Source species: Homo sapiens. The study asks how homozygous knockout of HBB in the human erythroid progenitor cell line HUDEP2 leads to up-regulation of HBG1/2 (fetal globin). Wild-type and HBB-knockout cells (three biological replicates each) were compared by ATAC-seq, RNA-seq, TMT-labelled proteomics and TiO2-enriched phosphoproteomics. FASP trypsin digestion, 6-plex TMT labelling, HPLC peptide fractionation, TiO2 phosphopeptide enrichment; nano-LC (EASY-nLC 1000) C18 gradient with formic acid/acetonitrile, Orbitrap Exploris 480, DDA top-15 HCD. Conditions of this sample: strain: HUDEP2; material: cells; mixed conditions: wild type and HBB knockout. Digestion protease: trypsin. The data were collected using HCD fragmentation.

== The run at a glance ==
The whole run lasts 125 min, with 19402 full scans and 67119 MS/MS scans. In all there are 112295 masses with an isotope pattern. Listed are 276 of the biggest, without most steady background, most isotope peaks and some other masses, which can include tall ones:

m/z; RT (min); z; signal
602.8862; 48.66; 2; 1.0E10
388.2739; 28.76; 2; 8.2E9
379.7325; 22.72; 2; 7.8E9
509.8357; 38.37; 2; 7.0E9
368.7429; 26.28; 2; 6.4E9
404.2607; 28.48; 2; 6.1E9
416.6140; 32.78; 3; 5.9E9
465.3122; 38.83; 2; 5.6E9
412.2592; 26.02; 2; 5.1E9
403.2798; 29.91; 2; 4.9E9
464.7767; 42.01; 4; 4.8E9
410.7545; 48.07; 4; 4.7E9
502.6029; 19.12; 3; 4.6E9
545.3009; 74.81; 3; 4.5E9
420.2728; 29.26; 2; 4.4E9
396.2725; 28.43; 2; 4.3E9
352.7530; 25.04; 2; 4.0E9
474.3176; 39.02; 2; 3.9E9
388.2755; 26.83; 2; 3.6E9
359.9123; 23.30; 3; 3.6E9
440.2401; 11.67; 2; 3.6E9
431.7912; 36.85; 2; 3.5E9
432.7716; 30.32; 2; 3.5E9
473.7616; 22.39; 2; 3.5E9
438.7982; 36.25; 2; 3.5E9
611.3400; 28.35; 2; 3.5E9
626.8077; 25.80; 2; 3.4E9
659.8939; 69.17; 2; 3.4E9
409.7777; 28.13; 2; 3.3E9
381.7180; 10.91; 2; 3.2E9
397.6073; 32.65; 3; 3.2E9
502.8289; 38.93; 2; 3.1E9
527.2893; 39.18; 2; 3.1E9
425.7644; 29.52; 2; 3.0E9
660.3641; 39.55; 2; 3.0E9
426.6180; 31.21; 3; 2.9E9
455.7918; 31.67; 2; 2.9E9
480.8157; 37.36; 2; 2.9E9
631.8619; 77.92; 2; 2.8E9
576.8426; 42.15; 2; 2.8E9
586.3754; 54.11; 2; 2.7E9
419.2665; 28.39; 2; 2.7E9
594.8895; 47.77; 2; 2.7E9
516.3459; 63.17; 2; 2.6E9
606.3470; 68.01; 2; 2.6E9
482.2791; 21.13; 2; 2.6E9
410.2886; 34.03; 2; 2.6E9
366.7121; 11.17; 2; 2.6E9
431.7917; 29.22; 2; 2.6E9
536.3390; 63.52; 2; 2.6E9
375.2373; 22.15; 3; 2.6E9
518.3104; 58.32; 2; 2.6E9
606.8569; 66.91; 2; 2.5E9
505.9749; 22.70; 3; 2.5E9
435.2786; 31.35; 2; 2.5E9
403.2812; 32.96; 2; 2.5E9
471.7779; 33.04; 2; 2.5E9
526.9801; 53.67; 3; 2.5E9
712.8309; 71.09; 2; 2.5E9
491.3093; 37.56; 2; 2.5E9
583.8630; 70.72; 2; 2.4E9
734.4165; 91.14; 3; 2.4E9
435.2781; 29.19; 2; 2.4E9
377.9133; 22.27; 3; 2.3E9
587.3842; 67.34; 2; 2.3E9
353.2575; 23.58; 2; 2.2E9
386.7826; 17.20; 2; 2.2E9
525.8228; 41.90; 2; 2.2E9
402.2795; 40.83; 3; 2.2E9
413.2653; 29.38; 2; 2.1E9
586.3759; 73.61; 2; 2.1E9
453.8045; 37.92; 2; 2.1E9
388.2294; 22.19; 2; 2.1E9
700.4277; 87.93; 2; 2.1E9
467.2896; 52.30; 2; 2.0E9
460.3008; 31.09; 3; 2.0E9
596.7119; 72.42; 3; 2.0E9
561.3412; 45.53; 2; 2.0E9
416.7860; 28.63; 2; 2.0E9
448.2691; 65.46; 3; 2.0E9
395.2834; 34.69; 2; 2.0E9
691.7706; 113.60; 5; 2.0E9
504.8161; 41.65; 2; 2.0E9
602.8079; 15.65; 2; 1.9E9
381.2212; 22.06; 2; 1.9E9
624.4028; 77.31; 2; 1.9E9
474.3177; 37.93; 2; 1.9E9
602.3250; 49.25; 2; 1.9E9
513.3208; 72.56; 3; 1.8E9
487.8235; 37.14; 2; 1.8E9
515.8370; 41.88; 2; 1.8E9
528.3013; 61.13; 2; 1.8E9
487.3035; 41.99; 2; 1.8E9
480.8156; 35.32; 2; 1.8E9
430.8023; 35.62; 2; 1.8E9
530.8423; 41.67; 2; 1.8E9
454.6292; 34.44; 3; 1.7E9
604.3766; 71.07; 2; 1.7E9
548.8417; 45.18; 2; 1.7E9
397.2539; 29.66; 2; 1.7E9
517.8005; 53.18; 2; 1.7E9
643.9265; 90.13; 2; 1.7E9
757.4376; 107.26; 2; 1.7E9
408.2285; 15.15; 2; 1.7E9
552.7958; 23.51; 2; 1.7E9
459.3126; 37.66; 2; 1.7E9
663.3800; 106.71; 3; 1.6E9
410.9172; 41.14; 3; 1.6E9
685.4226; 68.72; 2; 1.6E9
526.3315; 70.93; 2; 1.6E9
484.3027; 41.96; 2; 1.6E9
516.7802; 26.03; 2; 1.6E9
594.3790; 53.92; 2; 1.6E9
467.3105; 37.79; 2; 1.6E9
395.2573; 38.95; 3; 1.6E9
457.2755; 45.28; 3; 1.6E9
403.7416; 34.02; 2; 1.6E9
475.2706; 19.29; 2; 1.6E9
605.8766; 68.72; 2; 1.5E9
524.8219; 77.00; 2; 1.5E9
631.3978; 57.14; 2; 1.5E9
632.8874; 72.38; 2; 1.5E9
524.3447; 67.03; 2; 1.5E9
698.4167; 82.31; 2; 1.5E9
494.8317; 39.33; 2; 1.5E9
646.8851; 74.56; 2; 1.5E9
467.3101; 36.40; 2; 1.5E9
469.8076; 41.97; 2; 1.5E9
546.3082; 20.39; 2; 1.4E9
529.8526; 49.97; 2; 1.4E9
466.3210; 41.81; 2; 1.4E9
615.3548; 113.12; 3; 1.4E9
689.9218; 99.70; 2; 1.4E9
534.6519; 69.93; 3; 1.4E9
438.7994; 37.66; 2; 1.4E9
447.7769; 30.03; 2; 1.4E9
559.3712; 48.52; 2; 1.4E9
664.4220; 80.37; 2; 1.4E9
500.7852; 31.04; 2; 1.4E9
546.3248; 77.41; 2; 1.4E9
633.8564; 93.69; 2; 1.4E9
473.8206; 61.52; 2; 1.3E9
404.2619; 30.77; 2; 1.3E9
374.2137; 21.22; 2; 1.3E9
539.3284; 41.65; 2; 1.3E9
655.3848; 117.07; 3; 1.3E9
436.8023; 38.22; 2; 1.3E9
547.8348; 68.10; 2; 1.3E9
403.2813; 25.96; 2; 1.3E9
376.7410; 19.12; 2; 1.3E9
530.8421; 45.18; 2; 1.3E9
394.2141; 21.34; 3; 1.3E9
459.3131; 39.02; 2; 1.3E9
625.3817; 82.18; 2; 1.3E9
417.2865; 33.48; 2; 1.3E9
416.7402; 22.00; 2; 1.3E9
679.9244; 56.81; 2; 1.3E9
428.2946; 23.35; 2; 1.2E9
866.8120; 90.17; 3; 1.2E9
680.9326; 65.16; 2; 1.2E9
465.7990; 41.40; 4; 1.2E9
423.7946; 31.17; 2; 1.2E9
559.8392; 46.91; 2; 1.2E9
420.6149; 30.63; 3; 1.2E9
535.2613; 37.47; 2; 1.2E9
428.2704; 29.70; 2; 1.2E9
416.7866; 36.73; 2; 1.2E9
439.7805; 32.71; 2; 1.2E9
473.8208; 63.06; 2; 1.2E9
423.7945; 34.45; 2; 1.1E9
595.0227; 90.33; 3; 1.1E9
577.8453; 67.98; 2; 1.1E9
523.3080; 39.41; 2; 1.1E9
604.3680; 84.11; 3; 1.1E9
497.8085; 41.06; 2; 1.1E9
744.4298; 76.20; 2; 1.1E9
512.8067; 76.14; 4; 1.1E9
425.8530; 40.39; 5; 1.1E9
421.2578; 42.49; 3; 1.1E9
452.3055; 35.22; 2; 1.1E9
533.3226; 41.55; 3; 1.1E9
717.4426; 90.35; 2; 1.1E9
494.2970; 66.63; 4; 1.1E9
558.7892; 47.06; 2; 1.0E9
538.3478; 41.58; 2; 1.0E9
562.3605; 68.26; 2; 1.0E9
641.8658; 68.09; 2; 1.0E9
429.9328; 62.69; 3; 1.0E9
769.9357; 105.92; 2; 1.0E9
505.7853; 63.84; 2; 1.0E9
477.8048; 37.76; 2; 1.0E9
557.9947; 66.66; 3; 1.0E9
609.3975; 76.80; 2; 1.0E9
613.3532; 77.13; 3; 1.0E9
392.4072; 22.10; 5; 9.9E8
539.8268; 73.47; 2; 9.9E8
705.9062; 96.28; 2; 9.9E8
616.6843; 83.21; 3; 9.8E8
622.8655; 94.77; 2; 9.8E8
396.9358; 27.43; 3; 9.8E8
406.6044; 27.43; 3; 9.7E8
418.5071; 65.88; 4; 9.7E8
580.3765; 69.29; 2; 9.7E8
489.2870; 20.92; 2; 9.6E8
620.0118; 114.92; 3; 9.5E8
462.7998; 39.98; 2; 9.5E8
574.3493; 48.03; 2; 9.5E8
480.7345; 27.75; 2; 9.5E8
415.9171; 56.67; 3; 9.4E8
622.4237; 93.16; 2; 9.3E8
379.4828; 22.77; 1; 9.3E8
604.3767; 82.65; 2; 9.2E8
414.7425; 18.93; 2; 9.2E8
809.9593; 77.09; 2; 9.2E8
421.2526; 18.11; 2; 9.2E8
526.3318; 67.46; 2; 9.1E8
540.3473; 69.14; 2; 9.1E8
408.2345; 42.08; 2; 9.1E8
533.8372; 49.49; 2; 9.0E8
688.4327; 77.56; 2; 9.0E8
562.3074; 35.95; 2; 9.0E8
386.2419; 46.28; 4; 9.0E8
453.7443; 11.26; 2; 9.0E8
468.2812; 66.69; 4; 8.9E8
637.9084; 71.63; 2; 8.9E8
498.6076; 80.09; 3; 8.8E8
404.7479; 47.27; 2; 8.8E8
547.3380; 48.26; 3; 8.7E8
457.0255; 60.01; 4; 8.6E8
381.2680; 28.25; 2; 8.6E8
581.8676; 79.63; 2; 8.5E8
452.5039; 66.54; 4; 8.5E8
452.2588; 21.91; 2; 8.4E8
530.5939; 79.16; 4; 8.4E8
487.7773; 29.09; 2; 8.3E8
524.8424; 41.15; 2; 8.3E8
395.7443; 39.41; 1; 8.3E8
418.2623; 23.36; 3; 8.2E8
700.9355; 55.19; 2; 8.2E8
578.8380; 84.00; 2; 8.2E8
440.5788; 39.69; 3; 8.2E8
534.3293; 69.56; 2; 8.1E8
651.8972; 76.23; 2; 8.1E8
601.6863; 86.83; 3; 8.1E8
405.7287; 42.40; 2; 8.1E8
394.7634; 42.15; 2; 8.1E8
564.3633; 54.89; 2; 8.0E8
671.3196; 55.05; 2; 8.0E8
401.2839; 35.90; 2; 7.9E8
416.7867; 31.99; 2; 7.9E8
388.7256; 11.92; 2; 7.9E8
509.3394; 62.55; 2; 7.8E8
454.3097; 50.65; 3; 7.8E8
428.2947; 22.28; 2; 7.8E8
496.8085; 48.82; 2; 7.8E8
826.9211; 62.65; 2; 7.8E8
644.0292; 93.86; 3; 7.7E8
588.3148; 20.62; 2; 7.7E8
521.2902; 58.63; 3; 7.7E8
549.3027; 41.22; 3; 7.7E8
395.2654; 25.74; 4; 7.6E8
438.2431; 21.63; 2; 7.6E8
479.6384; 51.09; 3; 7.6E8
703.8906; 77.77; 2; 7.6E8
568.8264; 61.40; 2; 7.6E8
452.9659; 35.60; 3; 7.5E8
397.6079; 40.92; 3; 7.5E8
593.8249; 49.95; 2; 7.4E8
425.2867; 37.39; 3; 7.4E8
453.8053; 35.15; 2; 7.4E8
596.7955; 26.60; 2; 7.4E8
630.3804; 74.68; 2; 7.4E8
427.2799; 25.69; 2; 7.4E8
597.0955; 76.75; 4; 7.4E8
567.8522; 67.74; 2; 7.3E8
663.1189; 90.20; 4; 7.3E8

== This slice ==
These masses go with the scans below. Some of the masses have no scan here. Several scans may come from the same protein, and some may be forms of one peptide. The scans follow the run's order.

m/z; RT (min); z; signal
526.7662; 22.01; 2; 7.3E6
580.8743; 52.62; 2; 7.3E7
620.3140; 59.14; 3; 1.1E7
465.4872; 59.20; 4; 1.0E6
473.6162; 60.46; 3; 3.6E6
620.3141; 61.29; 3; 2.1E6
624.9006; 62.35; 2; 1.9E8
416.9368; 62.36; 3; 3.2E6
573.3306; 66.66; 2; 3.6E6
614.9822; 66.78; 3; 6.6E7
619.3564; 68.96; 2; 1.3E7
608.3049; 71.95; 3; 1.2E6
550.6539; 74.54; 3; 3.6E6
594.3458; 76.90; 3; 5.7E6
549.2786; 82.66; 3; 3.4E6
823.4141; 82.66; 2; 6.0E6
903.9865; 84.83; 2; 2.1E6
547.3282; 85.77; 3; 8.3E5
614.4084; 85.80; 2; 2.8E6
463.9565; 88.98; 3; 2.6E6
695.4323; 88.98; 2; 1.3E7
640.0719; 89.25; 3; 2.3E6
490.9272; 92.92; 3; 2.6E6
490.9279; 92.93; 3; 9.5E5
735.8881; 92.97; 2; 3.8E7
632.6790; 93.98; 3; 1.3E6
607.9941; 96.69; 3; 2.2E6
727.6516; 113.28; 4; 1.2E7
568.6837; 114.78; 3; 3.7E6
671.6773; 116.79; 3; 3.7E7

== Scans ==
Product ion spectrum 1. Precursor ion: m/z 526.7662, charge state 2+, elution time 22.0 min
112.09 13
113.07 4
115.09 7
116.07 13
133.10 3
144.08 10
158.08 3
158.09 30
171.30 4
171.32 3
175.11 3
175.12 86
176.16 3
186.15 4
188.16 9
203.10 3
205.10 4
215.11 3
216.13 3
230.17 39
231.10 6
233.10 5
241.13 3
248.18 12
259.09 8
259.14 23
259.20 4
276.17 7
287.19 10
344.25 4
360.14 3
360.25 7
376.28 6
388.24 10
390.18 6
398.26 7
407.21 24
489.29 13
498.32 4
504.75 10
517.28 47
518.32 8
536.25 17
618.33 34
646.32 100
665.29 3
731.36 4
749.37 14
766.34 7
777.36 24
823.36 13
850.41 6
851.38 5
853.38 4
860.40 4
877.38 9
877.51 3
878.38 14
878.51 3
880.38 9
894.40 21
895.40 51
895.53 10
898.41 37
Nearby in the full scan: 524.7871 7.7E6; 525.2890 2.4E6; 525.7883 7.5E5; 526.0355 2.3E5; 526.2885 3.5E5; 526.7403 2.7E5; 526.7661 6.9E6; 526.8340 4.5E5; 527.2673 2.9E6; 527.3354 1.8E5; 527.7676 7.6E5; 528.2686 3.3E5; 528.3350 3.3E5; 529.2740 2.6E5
Leading candidate: (tmt)-GTEEMTR [0.99]
Annotated peaks:
646.32	b4
175.12	y1
517.28	b3
230.17	intact tag
618.33	a4
158.09	y1-NH3
777.36	b5
407.21	y3
259.14	y2-NH3
536.25	y4
749.37	a5
489.29	a3
112.09	immonium R-NH3
287.19	b1
388.24	b2
259.09	int(EE)
766.34	y6
276.17	y2
360.25	a2
231.10	int(TE)
390.18	y3-NH3
233.10	int(MT)
860.40	b6-H2O
205.10	int(MT-CO)
259.20	a1
203.10	int(TE-CO)
360.14	int(TEE)
665.29	y5

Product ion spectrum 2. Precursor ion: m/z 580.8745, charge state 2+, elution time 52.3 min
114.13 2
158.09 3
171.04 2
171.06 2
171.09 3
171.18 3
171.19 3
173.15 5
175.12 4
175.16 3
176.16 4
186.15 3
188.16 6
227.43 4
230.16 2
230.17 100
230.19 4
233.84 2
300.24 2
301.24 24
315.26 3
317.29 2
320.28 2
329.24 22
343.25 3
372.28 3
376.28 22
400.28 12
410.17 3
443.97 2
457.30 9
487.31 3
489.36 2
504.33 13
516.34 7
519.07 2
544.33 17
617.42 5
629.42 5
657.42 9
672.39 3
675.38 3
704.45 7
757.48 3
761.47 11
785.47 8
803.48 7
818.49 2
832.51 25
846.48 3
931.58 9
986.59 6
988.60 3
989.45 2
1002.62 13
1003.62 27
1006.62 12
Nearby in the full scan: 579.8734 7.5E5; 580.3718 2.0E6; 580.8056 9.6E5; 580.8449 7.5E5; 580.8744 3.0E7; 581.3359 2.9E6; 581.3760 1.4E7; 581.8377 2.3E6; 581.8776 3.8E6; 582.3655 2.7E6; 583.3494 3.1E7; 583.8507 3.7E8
Leading candidate: (tmt)-VAGSLQK(tmt) [0.99]
Annotated peaks:
230.17	intact tag
832.51	y6
301.24	a1
329.24	b1
376.28	y1
544.33	b4
504.33	y2
400.28	b2
761.47	y5
657.42	b5
457.30	b3
785.47	b6
704.45	y4
516.34	a4
617.42	y3
629.42	a5
372.28	a2
487.31	y2-NH3
757.48	a6

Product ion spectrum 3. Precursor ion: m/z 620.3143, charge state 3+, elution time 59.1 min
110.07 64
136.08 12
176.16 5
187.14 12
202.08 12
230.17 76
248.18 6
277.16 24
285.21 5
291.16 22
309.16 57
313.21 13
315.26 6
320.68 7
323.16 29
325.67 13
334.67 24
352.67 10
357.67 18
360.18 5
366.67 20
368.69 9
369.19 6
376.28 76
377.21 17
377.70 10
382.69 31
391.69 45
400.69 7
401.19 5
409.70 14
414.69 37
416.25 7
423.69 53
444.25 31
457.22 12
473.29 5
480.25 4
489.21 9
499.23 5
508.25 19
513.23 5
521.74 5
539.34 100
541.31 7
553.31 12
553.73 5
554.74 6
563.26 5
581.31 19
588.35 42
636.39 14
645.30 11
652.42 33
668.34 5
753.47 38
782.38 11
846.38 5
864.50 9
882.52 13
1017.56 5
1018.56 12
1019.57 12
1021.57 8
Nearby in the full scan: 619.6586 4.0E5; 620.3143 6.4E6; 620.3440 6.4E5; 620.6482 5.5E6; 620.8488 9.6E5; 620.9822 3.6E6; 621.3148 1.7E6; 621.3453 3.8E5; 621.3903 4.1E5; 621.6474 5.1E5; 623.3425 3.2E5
Leading candidate: (tmt)-M(ox)MHSNMETLYK(tmt) [0.98]
Annotated peaks:
539.34	y2
376.28	y1
230.17	intact tag
110.07	immonium H
423.69	b5^2
753.47	y4
414.69	b5-H2O^2
652.42	y3
444.25	b2-CH4SO
323.16	b3^2
366.67	b4^2
508.25	b2
581.31	b3-CH4SO
357.67	b4-H2O^2
377.21	b1
882.52	y5
202.08	int(SN)
136.08	immonium Y
645.30	b3
782.38	b5-CH4SO
489.21	b6^2
864.50	y5-H2O
668.34	b4-CH4SO
553.73	b7^2
846.38	b5
480.25	a2

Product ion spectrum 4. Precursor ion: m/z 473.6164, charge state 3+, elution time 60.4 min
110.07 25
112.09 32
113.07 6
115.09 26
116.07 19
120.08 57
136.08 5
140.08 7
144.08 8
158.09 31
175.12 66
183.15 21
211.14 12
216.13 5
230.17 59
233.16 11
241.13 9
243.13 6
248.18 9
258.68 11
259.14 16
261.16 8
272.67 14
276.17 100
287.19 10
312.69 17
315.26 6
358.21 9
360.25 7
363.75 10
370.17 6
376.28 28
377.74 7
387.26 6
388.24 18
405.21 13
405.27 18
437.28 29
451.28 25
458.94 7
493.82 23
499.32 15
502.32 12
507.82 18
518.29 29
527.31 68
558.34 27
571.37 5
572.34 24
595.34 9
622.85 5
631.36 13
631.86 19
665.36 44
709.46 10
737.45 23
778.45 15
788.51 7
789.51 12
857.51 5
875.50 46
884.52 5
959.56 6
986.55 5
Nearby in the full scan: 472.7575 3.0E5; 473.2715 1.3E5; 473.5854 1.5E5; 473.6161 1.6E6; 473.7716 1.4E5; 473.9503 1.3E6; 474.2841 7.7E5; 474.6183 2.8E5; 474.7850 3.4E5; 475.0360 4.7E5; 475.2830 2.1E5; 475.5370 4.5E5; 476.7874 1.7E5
Leading candidate: (tmt)-GTRPLFLETR [0.99]
Annotated peaks:
276.17	y2
527.31	b3-NH3
175.12	y1
230.17	intact tag
120.08	immonium F
875.50	y7
665.36	y5
112.09	immonium R-NH3
158.09	y1-NH3
518.29	y4
451.28	b6^2
572.34	b8^2
737.45	b5-NH3
183.15	int(PL-CO)
388.24	b2
507.82	b7^2
312.69	b4-NH3^2
259.14	y2-NH3
778.45	y6
272.67	b3^2
405.21	y3
211.14	int(PL)
233.16	int(LF-CO)
287.19	b1
358.21	int(PLF)
261.16	int(LF)
360.25	a2
377.74	b5^2
243.13	int(LE)
884.52	b6-NH3

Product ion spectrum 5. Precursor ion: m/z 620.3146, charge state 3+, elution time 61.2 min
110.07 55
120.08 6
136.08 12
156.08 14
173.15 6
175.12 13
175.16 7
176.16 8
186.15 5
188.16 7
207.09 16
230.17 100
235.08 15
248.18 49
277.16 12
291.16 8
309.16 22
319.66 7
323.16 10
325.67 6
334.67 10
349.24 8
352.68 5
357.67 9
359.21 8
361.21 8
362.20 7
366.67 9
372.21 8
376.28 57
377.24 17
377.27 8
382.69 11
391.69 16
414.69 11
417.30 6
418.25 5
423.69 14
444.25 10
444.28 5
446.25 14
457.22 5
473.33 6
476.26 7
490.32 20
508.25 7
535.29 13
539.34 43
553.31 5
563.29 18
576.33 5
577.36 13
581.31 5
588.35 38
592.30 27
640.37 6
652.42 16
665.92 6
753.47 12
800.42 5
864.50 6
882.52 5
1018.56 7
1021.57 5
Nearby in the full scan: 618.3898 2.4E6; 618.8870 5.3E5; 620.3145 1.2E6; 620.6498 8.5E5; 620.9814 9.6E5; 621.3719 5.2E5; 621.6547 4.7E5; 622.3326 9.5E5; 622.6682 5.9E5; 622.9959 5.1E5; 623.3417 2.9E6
Same precursor as scan 3, but 2 min later. A modification may sit on another residue here, which would move the fragments between the two sites. Recurring here: that scan's b3^2, b4^2, b5^2, y1, y2, y3, y4 and y5.
Leading candidate: (tmt)-MM(ox)HSNMETLYK(tmt) [0.90]; else (tmt)-M(ox)MHSNMETLYK(tmt) [0.10]
Annotated peaks for the first candidate:
230.17	intact tag
376.28	y1
110.07	immonium H
539.34	y2
377.24	y4^2
652.42	y3
423.69	b5^2
136.08	immonium Y
753.47	y4
414.69	b5-H2O^2
323.16	b3^2
444.25	b2-CH4SO
366.67	b4^2
357.67	b4-H2O^2
361.21	b1
508.25	b2
864.50	y5-H2O
882.52	y5
581.31	b3-CH4SO

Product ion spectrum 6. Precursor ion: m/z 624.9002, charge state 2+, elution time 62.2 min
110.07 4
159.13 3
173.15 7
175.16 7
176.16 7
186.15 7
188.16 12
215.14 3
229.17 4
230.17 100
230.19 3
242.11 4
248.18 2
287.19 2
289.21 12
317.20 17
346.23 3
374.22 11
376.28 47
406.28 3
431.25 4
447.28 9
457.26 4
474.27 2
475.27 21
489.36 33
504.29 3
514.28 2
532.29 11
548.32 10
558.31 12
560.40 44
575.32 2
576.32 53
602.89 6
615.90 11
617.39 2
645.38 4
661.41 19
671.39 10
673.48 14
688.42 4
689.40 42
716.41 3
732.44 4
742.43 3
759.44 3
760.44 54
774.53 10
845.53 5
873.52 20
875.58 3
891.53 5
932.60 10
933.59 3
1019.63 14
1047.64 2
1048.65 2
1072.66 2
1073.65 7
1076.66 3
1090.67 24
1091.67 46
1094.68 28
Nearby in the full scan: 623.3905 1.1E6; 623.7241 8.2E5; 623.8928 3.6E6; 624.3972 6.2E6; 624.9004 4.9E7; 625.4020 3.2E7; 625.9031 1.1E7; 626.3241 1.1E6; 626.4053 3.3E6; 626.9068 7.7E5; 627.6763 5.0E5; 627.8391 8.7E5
Leading candidate: (tmt)-SGTTIALK(tmt) [0.99]
Annotated peaks:
230.17	intact tag
760.44	b6
576.32	b4
376.28	y1
560.40	y3
689.40	b5
489.36	y2
475.27	b3
873.52	b7
661.41	a5
317.20	b1
673.48	y4
289.21	a1
558.31	b4-H2O
615.90	parent-H2O^2
374.22	b2
671.39	b5-H2O
548.32	a4
774.53	y5
932.60	y7
447.28	a3
845.53	a7
732.44	a6
457.26	b3-H2O
875.58	y6
742.43	b6-H2O
346.23	a2
215.14	int(TI)

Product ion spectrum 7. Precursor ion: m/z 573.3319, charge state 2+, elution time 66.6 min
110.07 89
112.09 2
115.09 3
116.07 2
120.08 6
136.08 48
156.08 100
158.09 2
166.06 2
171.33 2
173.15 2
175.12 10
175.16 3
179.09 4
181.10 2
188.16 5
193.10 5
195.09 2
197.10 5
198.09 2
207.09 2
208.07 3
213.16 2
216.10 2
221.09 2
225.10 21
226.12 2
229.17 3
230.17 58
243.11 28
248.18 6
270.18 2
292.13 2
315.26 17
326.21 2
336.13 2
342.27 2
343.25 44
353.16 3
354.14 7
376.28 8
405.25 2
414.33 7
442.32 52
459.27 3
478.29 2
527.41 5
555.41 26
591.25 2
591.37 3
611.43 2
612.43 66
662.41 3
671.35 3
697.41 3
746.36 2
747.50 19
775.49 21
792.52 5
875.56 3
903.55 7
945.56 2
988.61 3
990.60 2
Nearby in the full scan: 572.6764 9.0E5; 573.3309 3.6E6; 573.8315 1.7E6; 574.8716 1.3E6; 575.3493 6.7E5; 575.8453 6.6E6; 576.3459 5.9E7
Leading candidate: (tmt)-IVIGYQSH [0.99]
Annotated peaks:
156.08	y1
110.07	immonium H
612.43	b4
230.17	intact tag
442.32	b2
136.08	immonium Y
343.25	b1
243.11	y2
555.41	b3
775.49	b5
225.10	y2-H2O
747.50	a5
315.26	a1
903.55	b6
354.14	y3-NH3
414.33	a2
527.41	a3
193.10	int(GY-CO)
875.56	a6
353.16	y3-H2O
213.16	int(VI)
292.13	int(YQ)
198.09	int(QS-H2O)
591.25	y5
221.09	int(GY)
216.10	int(QS)
270.18	int(VIG)

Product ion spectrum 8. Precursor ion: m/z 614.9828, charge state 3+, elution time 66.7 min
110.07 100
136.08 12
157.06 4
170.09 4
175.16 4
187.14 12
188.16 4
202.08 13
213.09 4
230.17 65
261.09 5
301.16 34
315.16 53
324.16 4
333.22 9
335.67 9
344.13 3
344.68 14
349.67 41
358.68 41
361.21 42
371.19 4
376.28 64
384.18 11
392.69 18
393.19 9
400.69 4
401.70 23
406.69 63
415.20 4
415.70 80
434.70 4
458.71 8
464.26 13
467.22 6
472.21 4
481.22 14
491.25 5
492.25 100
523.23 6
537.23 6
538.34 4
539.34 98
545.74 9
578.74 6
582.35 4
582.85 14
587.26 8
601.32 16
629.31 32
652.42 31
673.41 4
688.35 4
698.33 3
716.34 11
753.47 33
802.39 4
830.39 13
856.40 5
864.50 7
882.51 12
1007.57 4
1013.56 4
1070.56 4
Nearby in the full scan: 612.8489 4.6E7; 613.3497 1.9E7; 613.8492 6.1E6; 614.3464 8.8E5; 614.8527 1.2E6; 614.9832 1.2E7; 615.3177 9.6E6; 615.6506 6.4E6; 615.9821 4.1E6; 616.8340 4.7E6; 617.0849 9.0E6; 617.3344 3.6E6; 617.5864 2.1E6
Against scan 3, the neutral mass is about 15.99 Da lighter. Recurring here: scan 3's y1, y2, y3, y4 and y5. Shifted by that mass, divided by the ion's charge: scan 3's b1 to 361.21, b2 to 492.25, b3 to 629.31, b3^2 to 315.16, b4^2 to 358.68.
Leading candidate: (tmt)-MMHSNMETLYK(tmt) [0.99]
Annotated peaks:
110.07	immonium H
492.25	b2
539.34	y2
415.70	b5^2
230.17	intact tag
376.28	y1
406.69	b5-H2O^2
315.16	b3^2
361.21	b1
358.68	b4^2
349.67	b4-H2O^2
753.47	y4
629.31	b3
652.42	y3
601.32	a3
481.22	b6^2
464.26	a2
202.08	int(SN)
830.39	b5
136.08	immonium Y
882.51	y5
716.34	b4
545.74	b7^2
333.22	a1
587.26	b8-H2O^2
864.50	y5-H2O
537.23	b7-NH3^2
261.09	int(ME)
1013.56	y6
802.39	a5
688.35	a4
472.21	b6-H2O^2
698.33	b4-H2O

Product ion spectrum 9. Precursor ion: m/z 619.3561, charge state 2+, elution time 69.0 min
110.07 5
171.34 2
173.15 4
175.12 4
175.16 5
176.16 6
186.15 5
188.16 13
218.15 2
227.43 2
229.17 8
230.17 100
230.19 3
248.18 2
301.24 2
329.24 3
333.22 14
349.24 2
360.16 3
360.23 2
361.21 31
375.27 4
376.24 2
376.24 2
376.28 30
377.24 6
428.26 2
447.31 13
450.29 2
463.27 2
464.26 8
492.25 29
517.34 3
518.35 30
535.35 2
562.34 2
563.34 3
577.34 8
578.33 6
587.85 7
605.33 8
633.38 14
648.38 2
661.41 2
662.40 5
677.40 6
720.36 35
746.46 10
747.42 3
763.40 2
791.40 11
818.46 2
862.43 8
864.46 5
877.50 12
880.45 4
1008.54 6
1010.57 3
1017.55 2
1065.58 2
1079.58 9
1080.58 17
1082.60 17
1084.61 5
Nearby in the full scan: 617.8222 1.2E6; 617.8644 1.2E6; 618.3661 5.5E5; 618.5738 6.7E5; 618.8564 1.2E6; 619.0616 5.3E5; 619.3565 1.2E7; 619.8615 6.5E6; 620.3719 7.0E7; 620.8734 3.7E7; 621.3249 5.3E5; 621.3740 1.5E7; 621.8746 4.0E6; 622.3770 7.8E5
Leading candidate: (tmt)-MMIDAAK(tmt) [0.99]
Annotated peaks:
230.17	intact tag
720.36	b4
361.21	b1
376.28	y1
518.35	y3
492.25	b2
633.38	y4
333.22	a1
447.31	y2
877.50	y6
791.40	b5
746.46	y5
605.33	b3
862.43	b6
577.34	a3
360.16	int(MID)
763.40	a5

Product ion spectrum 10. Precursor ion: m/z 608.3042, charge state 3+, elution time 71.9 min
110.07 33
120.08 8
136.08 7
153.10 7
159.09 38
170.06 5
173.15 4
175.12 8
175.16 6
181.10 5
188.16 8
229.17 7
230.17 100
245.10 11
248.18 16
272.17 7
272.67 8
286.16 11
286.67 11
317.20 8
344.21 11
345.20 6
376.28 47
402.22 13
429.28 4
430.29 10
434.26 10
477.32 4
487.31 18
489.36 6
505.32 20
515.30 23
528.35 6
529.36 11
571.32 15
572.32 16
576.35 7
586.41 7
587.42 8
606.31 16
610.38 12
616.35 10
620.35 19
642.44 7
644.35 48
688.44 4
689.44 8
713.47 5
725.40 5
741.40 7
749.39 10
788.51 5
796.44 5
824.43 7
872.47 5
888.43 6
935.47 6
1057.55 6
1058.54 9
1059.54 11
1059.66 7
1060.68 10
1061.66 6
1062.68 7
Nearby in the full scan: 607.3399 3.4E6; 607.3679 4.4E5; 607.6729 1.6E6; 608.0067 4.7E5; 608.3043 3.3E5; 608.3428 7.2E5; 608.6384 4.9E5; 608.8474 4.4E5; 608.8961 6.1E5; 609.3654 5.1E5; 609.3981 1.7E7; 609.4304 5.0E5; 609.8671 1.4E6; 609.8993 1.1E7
Leading candidate: (tmt)-DGIEPM(ox)WEDEK(tmt) [0.99]
Annotated peaks:
230.17	intact tag
644.35	b4
376.28	y1
159.09	immonium W
515.30	b3
505.32	y2
620.35	y3
487.31	a3
402.22	b2
616.35	a4
749.39	y4
317.20	a1
824.43	b6-CH4SO
741.40	b5
935.47	y5
888.43	b6
345.20	b1

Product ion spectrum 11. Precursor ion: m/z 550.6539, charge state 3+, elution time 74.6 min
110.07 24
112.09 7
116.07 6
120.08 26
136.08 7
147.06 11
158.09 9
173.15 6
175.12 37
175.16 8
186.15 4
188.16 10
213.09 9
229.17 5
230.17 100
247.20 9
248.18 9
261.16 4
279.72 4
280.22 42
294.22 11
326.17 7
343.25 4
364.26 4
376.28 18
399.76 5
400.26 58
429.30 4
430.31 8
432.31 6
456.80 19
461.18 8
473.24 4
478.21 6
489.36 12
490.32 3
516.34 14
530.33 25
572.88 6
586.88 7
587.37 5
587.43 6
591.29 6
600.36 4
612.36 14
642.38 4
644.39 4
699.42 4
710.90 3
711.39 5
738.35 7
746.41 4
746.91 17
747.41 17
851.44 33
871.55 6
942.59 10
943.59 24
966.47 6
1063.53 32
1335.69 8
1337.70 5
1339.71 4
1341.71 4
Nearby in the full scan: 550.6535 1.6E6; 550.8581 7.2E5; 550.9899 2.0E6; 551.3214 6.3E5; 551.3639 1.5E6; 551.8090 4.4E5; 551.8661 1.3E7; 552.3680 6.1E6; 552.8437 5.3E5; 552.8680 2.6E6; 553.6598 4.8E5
Leading candidate: [+229.1629]-K[+229.1629]PDLFLC[+71.0371]ER [0.90]
Annotated peaks:
230.17	intact tag
400.26	b3^2
175.12	y1
851.44	y6
1063.53	y8
120.08	immonium F
530.33	b5^2
456.80	b4^2
294.22	b1^2
158.09	y1-NH3
461.18	y3-NH3
326.17	int(PDL)
586.88	b6^2
112.09	immonium R-NH3
587.43	b1
591.29	y4
478.21	y3
966.47	y7
473.24	int(PDLF)

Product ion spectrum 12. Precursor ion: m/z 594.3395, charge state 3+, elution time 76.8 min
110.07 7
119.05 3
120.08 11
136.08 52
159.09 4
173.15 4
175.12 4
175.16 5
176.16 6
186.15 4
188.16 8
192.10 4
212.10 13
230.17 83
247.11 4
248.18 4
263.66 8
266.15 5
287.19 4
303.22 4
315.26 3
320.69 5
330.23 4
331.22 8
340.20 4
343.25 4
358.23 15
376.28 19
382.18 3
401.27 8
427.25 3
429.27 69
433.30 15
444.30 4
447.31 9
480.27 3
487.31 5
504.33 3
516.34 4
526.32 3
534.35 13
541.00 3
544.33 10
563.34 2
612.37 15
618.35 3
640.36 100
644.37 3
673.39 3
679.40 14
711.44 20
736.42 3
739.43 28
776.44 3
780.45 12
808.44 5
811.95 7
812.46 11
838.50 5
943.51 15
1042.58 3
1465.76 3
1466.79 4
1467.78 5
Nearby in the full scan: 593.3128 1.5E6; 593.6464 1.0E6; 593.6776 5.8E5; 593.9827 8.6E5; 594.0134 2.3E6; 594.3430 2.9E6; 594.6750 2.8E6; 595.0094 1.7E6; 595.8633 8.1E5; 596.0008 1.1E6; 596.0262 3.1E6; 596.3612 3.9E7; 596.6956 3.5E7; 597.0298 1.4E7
Leading candidate: (tmt)-GAAPNVVYTYT(-h2o)GK(tmt) [0.40]; else (tmt)-GAAPNVVYT(-h2o)YTGK(tmt) [0.15]; else another sequence or form [0.45]
Annotated peaks for the first candidate:
640.36	b5
230.17	intact tag
429.27	b3
136.08	immonium Y
739.43	b6
711.44	a6
376.28	y1
358.23	b2
943.51	y6
612.37	a5
433.30	y2
679.40	y4
212.10	int(PN)
780.45	y5
401.27	a3
838.50	b7
330.23	a2
516.34	y3
247.11	int(YT(-h2o))
287.19	b1
340.20	y4^2
1042.58	y7
526.32	b4

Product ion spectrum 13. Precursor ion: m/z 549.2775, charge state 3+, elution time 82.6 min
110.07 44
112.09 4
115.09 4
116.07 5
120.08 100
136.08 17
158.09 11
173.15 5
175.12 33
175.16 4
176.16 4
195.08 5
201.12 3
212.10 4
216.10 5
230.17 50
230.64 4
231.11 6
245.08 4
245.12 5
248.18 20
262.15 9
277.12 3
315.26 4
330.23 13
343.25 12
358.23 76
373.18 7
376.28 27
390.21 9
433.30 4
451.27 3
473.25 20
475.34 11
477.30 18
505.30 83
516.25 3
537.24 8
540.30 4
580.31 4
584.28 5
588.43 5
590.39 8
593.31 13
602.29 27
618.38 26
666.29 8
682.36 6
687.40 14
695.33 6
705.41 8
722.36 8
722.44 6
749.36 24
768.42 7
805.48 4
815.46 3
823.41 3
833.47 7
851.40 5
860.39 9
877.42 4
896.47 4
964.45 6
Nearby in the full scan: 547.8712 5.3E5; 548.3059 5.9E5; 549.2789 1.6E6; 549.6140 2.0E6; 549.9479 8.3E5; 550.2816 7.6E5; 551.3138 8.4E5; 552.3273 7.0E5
Leading candidate: (tmt)-QFLSQFEM(ox)QSR [0.99]
Annotated peaks:
120.08	immonium F
505.30	b2
358.23	b1
230.17	intact tag
175.12	y1
602.29	y5-CH4SO
618.38	b3
749.36	y6-CH4SO
473.25	y4-CH4SO
477.30	a2
687.40	b4-H2O
330.23	a1
158.09	y1-NH3
390.21	y3
262.15	y2
537.24	y4
666.29	y5
590.39	a3
705.41	b4
833.47	b5
373.18	y3-NH3
964.45	y8-CH4SO
216.10	int(SQ)
245.12	y2-NH3
877.42	y7-CH4SO
805.48	a5
112.09	immonium R-NH3
277.12	int(FE)
815.46	b5-H2O
201.12	int(LS)
823.41	parent^2

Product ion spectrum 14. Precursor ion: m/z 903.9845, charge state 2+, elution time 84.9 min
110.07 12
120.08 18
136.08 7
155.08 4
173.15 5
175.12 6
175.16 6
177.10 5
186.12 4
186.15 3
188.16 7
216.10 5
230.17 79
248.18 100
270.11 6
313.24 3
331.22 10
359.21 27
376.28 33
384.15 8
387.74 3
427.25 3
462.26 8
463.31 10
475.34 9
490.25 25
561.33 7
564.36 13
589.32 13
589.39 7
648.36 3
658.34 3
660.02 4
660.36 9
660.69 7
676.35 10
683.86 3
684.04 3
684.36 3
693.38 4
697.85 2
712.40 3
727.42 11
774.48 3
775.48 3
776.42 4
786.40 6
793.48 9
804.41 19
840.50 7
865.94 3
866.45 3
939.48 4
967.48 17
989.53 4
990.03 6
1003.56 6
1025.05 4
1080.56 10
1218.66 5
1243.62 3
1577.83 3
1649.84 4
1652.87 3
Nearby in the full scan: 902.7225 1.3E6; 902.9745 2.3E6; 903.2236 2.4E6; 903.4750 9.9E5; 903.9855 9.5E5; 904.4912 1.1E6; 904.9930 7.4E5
Leading candidate: (tmt)-EMVSQYLYTSK(tmt) [0.90]
Annotated peaks:
230.17	intact tag
376.28	y1
359.21	b1
490.25	b2
804.41	b5
967.48	b6
589.32	b3
564.36	y3
727.42	y4
331.22	a1
463.31	y2
676.35	b4
1080.56	b7
462.26	a2
840.50	y5
136.08	immonium Y
561.33	a3
786.40	b5-H2O
1003.56	y6
1218.66	y8
776.42	a5
939.48	a6
1243.62	b8
648.36	a4
658.34	b4-H2O

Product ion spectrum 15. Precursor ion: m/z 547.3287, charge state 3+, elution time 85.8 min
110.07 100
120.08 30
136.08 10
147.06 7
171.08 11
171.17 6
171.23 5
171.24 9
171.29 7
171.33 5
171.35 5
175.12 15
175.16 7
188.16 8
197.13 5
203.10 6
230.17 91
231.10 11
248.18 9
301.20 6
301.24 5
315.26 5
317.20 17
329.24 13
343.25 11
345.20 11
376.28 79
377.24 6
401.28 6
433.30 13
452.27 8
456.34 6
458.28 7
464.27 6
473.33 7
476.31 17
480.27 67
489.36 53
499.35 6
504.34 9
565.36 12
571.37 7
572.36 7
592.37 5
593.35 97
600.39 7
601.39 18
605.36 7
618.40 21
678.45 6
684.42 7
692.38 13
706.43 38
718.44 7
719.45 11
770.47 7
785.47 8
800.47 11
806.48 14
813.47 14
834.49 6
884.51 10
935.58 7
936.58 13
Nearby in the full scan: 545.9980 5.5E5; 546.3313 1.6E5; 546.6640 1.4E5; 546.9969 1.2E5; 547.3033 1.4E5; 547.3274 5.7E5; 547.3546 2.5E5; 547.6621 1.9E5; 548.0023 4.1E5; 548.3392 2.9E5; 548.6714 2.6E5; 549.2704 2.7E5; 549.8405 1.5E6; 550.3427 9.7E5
Leading candidate: (tmt)-SYLLQSTELK(tmt) [0.99]
Annotated peaks:
593.35	b3
230.17	intact tag
376.28	y1
480.27	b2
489.36	y2
706.43	b4
618.40	y3
317.20	b1
806.48	y5
565.36	a3
719.45	y4
231.10	int(TE)
136.08	immonium Y
452.27	a2
600.39	y3-H2O
834.49	b5
203.10	int(TE-CO)

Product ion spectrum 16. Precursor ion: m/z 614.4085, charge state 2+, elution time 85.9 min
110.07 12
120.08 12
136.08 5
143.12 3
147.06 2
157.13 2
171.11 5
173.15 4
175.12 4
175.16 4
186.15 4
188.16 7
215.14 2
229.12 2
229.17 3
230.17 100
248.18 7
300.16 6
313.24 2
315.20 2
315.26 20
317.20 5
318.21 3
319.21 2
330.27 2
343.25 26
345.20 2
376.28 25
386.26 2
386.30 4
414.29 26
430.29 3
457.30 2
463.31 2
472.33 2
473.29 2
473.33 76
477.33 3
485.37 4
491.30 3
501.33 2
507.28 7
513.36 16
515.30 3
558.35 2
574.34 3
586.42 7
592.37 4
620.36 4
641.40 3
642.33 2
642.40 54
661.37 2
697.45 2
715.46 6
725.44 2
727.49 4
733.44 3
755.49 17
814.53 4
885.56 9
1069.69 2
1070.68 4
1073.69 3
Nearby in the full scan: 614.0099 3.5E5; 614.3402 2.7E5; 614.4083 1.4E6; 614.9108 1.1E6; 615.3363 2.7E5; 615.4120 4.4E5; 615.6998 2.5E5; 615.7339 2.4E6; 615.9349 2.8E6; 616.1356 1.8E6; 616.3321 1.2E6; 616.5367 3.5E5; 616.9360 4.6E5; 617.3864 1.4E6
Leading candidate: (tmt)-IAVEIPK(tmt) [0.99]
Annotated peaks:
230.17	intact tag
473.33	y2
642.40	b4
414.29	b2
343.25	b1
376.28	y1
315.26	a1
755.49	b5
513.36	b3
885.56	y6
300.16	int(AVE)
715.46	y4
171.11	int(AV)
814.53	y5
727.49	a5
485.37	a3
386.30	a2
143.12	int(AV-CO)
697.45	y4-H2O
229.12	int(VE)

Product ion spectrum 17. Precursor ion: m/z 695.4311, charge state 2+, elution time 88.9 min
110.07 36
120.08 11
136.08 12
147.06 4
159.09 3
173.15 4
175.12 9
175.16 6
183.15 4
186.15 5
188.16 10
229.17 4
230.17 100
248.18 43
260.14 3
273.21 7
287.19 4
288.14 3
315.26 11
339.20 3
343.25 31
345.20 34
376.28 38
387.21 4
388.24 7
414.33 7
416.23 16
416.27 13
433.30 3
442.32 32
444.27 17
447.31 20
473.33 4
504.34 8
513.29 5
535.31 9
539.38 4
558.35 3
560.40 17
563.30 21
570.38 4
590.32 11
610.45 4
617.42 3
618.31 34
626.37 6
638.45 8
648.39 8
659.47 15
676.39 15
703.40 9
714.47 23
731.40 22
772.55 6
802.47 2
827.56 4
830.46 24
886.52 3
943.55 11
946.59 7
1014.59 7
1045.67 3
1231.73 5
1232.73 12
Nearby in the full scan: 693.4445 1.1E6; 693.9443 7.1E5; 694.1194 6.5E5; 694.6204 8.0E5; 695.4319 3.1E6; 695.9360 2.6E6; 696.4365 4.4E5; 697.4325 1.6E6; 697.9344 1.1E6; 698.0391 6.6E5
Leading candidate: [+229.1629]-DVC[+71.0371]IVLAK[+229.1629] [0.90]
Annotated peaks:
230.17	intact tag
376.28	y1
345.20	b1
618.31	b3
830.46	b5
731.40	b4
447.31	y2
444.27	b2
560.40	y3
659.47	y4
416.27	a2
590.32	a3
943.55	b6
703.40	a4
1014.59	b7
946.59	y6
772.55	y5
387.21	int(VC[+71.0371]I)
1045.67	y7
802.47	a5

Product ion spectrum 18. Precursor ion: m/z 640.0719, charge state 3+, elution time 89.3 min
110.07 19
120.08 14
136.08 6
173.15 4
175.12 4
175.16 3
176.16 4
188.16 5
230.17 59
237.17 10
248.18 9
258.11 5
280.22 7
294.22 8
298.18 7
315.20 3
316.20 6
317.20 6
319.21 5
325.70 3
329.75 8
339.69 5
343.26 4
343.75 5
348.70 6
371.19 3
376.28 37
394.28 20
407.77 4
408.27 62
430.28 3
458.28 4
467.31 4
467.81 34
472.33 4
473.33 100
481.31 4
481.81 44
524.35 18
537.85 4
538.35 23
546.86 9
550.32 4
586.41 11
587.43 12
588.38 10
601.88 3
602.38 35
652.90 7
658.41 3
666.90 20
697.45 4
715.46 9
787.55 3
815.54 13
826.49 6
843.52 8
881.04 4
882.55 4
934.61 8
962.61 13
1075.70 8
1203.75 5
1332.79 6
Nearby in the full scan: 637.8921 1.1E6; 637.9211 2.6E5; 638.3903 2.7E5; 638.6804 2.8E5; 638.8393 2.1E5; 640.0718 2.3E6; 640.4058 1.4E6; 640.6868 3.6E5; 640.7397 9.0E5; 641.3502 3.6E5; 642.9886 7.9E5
Leading candidate: (tmt)-K(tmt)VEFIQELPK(tmt) [0.99]
Annotated peaks:
473.33	y2
408.27	b3^2
230.17	intact tag
481.81	b4^2
376.28	y1
602.38	b6^2
538.35	b5^2
666.90	b7^2
120.08	immonium F
962.61	b4
815.54	b3
587.43	b1
586.41	y3
237.17	y2^2
715.46	y4
294.22	b1^2
1075.70	b5
843.52	y5
934.61	a4
1332.79	b7
826.49	y5-NH3
343.75	b2^2
258.11	int(QE)
1203.75	b6
697.45	y4-H2O
371.19	int(IQE)
787.55	a3

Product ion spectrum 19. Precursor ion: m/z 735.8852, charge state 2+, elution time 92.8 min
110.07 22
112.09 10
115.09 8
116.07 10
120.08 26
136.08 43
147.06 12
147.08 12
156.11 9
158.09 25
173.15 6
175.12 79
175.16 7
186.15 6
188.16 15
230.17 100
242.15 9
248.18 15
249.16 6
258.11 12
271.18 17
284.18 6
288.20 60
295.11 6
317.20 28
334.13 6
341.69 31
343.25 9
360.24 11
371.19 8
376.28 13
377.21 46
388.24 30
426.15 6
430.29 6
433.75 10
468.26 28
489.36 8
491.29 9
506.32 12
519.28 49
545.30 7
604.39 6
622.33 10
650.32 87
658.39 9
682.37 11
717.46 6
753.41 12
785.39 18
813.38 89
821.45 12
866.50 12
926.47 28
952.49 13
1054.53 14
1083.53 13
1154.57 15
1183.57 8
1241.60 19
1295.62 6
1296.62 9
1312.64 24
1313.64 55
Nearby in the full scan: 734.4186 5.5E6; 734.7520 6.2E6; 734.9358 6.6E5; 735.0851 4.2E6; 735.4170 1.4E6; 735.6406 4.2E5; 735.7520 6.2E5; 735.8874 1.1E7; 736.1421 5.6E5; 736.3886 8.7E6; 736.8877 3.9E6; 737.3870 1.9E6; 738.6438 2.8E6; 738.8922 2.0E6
Leading candidate: (tmt)-SAMMYIQELR [0.99]
Annotated peaks:
230.17	intact tag
813.38	b5
650.32	b4
175.12	y1
288.20	y2
519.28	b3
136.08	immonium Y
388.24	b2
317.20	b1
926.47	b6
158.09	y1-NH3
785.39	a5
271.18	y2-NH3
1154.57	y9
1054.53	b7
1083.53	y8
952.49	y7
821.45	y6
258.11	int(QE)
360.24	a2
622.33	a4
112.09	immonium R-NH3
491.29	a3
658.39	y5
242.15	int(IQ)
1183.57	b8
371.19	int(IQE)
545.30	y4
295.11	int(MY)
334.13	int(AMM)
426.15	int(MMY)

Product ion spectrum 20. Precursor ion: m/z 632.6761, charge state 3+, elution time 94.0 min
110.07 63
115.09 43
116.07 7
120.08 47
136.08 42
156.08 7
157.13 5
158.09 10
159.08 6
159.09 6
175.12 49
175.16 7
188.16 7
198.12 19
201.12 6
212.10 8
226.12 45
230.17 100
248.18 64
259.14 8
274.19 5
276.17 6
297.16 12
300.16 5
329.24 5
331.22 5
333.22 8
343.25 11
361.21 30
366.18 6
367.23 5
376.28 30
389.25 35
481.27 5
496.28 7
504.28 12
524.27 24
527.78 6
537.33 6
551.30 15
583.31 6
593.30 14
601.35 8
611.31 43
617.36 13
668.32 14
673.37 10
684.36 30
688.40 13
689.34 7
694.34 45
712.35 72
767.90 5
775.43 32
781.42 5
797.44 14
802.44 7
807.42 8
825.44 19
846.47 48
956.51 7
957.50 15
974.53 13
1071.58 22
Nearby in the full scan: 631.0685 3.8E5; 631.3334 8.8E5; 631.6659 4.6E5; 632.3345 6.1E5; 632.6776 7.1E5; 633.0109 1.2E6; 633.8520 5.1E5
Leading candidate: (tmt)-MYSTIPQASALDLTR [0.99]
Annotated peaks:
230.17	intact tag
712.35	b4
175.12	y1
846.47	y8
694.34	b4-H2O
226.12	int(PQ)
611.31	b3
136.08	immonium Y
389.25	y3
775.43	y7
361.21	b1
684.36	a4
524.27	b2
1071.58	y10
825.44	b5
198.12	int(PQ-CO)
957.50	y9-NH3
593.30	b3-H2O
797.44	a5
688.40	y6
974.53	y9
617.36	y5
297.16	int(PQA)
504.28	y4
158.09	y1-NH3
333.22	a1
807.42	b5-H2O
259.14	y2-NH3
496.28	a2
956.51	y9-H2O
583.31	a3
276.17	y2
159.08	int(AS)
527.78	y10-NH3^2
300.16	int(ALD)

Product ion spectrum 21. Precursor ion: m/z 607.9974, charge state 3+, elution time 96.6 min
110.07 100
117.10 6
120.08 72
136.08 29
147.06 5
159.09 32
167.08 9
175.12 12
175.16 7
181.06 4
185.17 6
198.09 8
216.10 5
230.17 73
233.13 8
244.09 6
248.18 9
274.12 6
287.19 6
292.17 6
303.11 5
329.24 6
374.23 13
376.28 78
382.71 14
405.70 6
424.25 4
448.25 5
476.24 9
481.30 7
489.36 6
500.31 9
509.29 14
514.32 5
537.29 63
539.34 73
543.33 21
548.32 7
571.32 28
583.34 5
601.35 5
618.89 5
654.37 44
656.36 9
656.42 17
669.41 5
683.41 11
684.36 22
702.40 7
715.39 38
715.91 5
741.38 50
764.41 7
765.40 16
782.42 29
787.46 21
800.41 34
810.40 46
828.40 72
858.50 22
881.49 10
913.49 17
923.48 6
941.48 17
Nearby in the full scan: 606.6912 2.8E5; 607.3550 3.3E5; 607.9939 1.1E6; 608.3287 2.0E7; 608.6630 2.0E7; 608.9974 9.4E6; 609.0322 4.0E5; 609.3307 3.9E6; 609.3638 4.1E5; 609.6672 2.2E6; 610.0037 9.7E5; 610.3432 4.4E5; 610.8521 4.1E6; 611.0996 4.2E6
Leading candidate: (tmt)-GSYFGSLVQDYK(tmt) [0.99]
Annotated peaks:
376.28	y1
230.17	intact tag
539.34	y2
828.40	b6
120.08	immonium F
537.29	b3
741.38	b5
810.40	b6-H2O
654.37	y3
800.41	a6
136.08	immonium Y
782.42	y4
684.36	b4
765.40	y4-NH3
509.29	a3
382.71	y4-H2O^2
374.23	b2
881.49	y5
656.36	a4
764.41	y4-H2O
244.09	int(QD)
287.19	b1
923.48	b7-H2O
216.10	int(QD-CO)

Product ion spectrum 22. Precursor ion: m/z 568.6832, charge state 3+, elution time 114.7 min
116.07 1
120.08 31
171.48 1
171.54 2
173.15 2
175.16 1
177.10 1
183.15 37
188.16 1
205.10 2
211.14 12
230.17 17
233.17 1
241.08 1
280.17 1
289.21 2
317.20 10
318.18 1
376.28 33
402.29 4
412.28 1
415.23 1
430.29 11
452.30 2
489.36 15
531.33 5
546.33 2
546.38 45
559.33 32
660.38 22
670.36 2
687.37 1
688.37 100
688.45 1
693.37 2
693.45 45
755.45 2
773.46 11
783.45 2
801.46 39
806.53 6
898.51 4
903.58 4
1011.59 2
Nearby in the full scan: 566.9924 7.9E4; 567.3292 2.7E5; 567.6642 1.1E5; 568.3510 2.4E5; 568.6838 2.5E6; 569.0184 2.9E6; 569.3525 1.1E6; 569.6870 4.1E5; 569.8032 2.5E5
Leading candidate: (tmt)-SIEEIPIFGLK(tmt) [0.99]
Annotated peaks:
688.37	b4
546.38	y3
693.45	y4
801.46	b5
183.15	int(IP-CO)
376.28	y1
559.33	b3
120.08	immonium F
660.38	a4
230.17	intact tag
489.36	y2
211.14	int(IP)
773.46	a5
430.29	b2
317.20	b1
806.53	y5
531.33	a3
402.29	a2
903.58	y6
898.51	b6
205.10	int(FG)
670.36	b4-H2O
289.21	a1
1011.59	b7
783.45	b5-H2O
452.30	y6^2
412.28	b2-H2O
415.23	int(PIFG)
177.10	int(FG-CO)
318.18	int(IFG)

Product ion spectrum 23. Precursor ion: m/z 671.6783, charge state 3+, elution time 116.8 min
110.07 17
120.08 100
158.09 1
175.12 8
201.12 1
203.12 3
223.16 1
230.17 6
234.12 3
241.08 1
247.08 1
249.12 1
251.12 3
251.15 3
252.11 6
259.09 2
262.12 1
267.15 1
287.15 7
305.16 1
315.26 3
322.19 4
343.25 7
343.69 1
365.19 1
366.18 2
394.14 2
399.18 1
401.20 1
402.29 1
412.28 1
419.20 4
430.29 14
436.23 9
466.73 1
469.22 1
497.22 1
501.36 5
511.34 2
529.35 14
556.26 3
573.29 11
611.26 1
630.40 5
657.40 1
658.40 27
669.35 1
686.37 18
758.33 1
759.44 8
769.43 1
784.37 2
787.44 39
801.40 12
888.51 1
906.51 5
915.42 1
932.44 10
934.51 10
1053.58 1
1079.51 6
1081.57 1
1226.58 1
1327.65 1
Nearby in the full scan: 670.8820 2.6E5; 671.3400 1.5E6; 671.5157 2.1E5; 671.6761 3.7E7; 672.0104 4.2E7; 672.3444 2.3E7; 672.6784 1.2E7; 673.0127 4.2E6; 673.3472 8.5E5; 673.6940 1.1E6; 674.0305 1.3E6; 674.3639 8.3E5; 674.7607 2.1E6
Leading candidate: (tmt)-LSVEEFFMDLHNFR [0.99]
Annotated peaks:
120.08	immonium F
787.44	b5
658.40	b4
686.37	y5
110.07	immonium H
529.35	b3
430.29	b2
801.40	y6
573.29	y4
934.51	b6
932.44	y7
436.23	y3
759.44	a5
175.12	y1
343.25	b1
287.15	y4^2
252.11	int(HN)
230.17	intact tag
1079.51	y8
501.36	a3
906.51	a6
630.40	a4
322.19	y2
419.20	y3-NH3
251.15	int(LH)
315.26	a1
234.12	int(NF-CO)
556.26	y4-NH3
366.18	int(DLH)
511.34	b3-H2O
394.14	int(FMD)
259.09	int(EE)
784.37	y6-NH3
365.19	int(LHN)
1327.65	b9
412.28	b2-H2O
1081.57	b7
1053.58	a7
241.08	int(EE-H2O)
262.12	int(NF)
247.08	int(MD)
343.69	y5^2
399.18	int(HNF)
158.09	y1-NH3
1226.58	y9
669.35	y5-NH3
305.16	y2-NH3
769.43	b5-H2O
915.42	y7-NH3
402.29	a2
401.20	y6^2
223.16	int(LH-CO)
497.22	int(MDLH)
466.73	y7^2

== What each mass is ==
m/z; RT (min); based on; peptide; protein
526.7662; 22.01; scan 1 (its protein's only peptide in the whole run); (tmt)-GTEEMTR; DNAJC16 (rests on one peptide)
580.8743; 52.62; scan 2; (tmt)-VAGSLQK(tmt); CHMP3
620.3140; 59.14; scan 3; (tmt)-M(ox)MHSNMETLYK(tmt); DIAPH1
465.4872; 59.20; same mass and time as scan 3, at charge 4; (tmt)-M(ox)MHSNMETLYK(tmt); DIAPH1
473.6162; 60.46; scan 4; (tmt)-GTRPLFLETR; CPSF6
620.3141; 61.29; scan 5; (tmt)-MM(ox)HSNMETLYK(tmt) (site uncertain); DIAPH1
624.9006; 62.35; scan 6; (tmt)-SGTTIALK(tmt); DIAPH1
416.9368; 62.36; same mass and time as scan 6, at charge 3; (tmt)-SGTTIALK(tmt); DIAPH1
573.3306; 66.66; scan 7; (tmt)-IVIGYQSH; EIF4E
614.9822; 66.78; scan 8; (tmt)-MMHSNMETLYK(tmt); DIAPH1
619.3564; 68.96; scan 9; (tmt)-MMIDAAK(tmt); DIAPH1
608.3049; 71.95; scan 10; (tmt)-DGIEPM(ox)WEDEK(tmt); EIF4E
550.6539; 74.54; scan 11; [+229.1629]-K[+229.1629]PDLFLC[+71.0371]ER; IPO13
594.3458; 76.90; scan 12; (tmt)-GAAPNVVYTYT(-h2o)GK(tmt) (only a guess); CPSF6 (or a close relative), if the peptide is right
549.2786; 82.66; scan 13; (tmt)-QFLSQFEM(ox)QSR; CPSF6 (or a close relative)
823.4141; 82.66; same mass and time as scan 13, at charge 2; (tmt)-QFLSQFEM(ox)QSR; CPSF6 (or a close relative)
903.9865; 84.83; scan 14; (tmt)-EMVSQYLYTSK(tmt); DIAPH1
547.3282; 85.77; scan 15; (tmt)-SYLLQSTELK(tmt); RIN3
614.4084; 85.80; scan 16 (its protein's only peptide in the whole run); (tmt)-IAVEIPK(tmt); POGLUT2 (rests on one peptide)
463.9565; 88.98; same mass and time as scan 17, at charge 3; [+229.1629]-DVC[+71.0371]IVLAK[+229.1629]; CHMP3
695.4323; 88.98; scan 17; [+229.1629]-DVC[+71.0371]IVLAK[+229.1629]; CHMP3
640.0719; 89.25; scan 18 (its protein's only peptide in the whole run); (tmt)-K(tmt)VEFIQELPK(tmt); ACSM3 (rests on one peptide)
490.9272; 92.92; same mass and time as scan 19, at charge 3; (tmt)-SAMMYIQELR; DIAPH1
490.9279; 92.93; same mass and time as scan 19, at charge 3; (tmt)-SAMMYIQELR; DIAPH1
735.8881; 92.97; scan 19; (tmt)-SAMMYIQELR; DIAPH1
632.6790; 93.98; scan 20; (tmt)-MYSTIPQASALDLTR; IPO13
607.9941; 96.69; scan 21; (tmt)-GSYFGSLVQDYK(tmt); RIN3
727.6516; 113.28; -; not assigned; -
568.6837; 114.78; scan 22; (tmt)-SIEEIPIFGLK(tmt); CPSF6
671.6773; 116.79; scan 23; (tmt)-LSVEEFFMDLHNFR; DIAPH1

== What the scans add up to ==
- Scans 2 and 17: 2 peptides of Charged multivesicular body protein 3 (CHMP3, Q9Y3E7). These scans cover residues 58-65 and 100-106 of its 222 residues.
- Scans 3, 5, 6, 8, 9, 14, 19 and 23: 6 peptides of Protein diaphanous homolog 1 (DIAPH1, O60610). These scans cover residues 123-133, 144-153, 255-261, 304-311, 1106-1116 and 1129-1142 of its 1272 residues.
- Scans 4, 13 and 22: 3 peptides of Isoform 2 of Cleavage and polyadenylation specificity factor subunit 6 (CPSF6, Q16630-2). These scans cover residues 162-172, 241-250 and 258-268 of its 588 residues. 1 of the peptides could also come from a close relative. Scan 12 may belong here too.
- Scans 7 and 10: 2 peptides of Eukaryotic translation initiation factor 4E (EIF4E, P06730). These scans cover residues 96-106 and 193-200 of its 217 residues.
- Scans 11 and 20: 2 peptides of Importin-13 (IPO13, O94829). These scans cover residues 734-748 and 804-812 of its 963 residues.
- Scans 15 and 21: 2 peptides of Ras and Rab interactor 3 (RIN3, Q8TB24). These scans cover residues 613-624 and 653-662 of its 985 residues.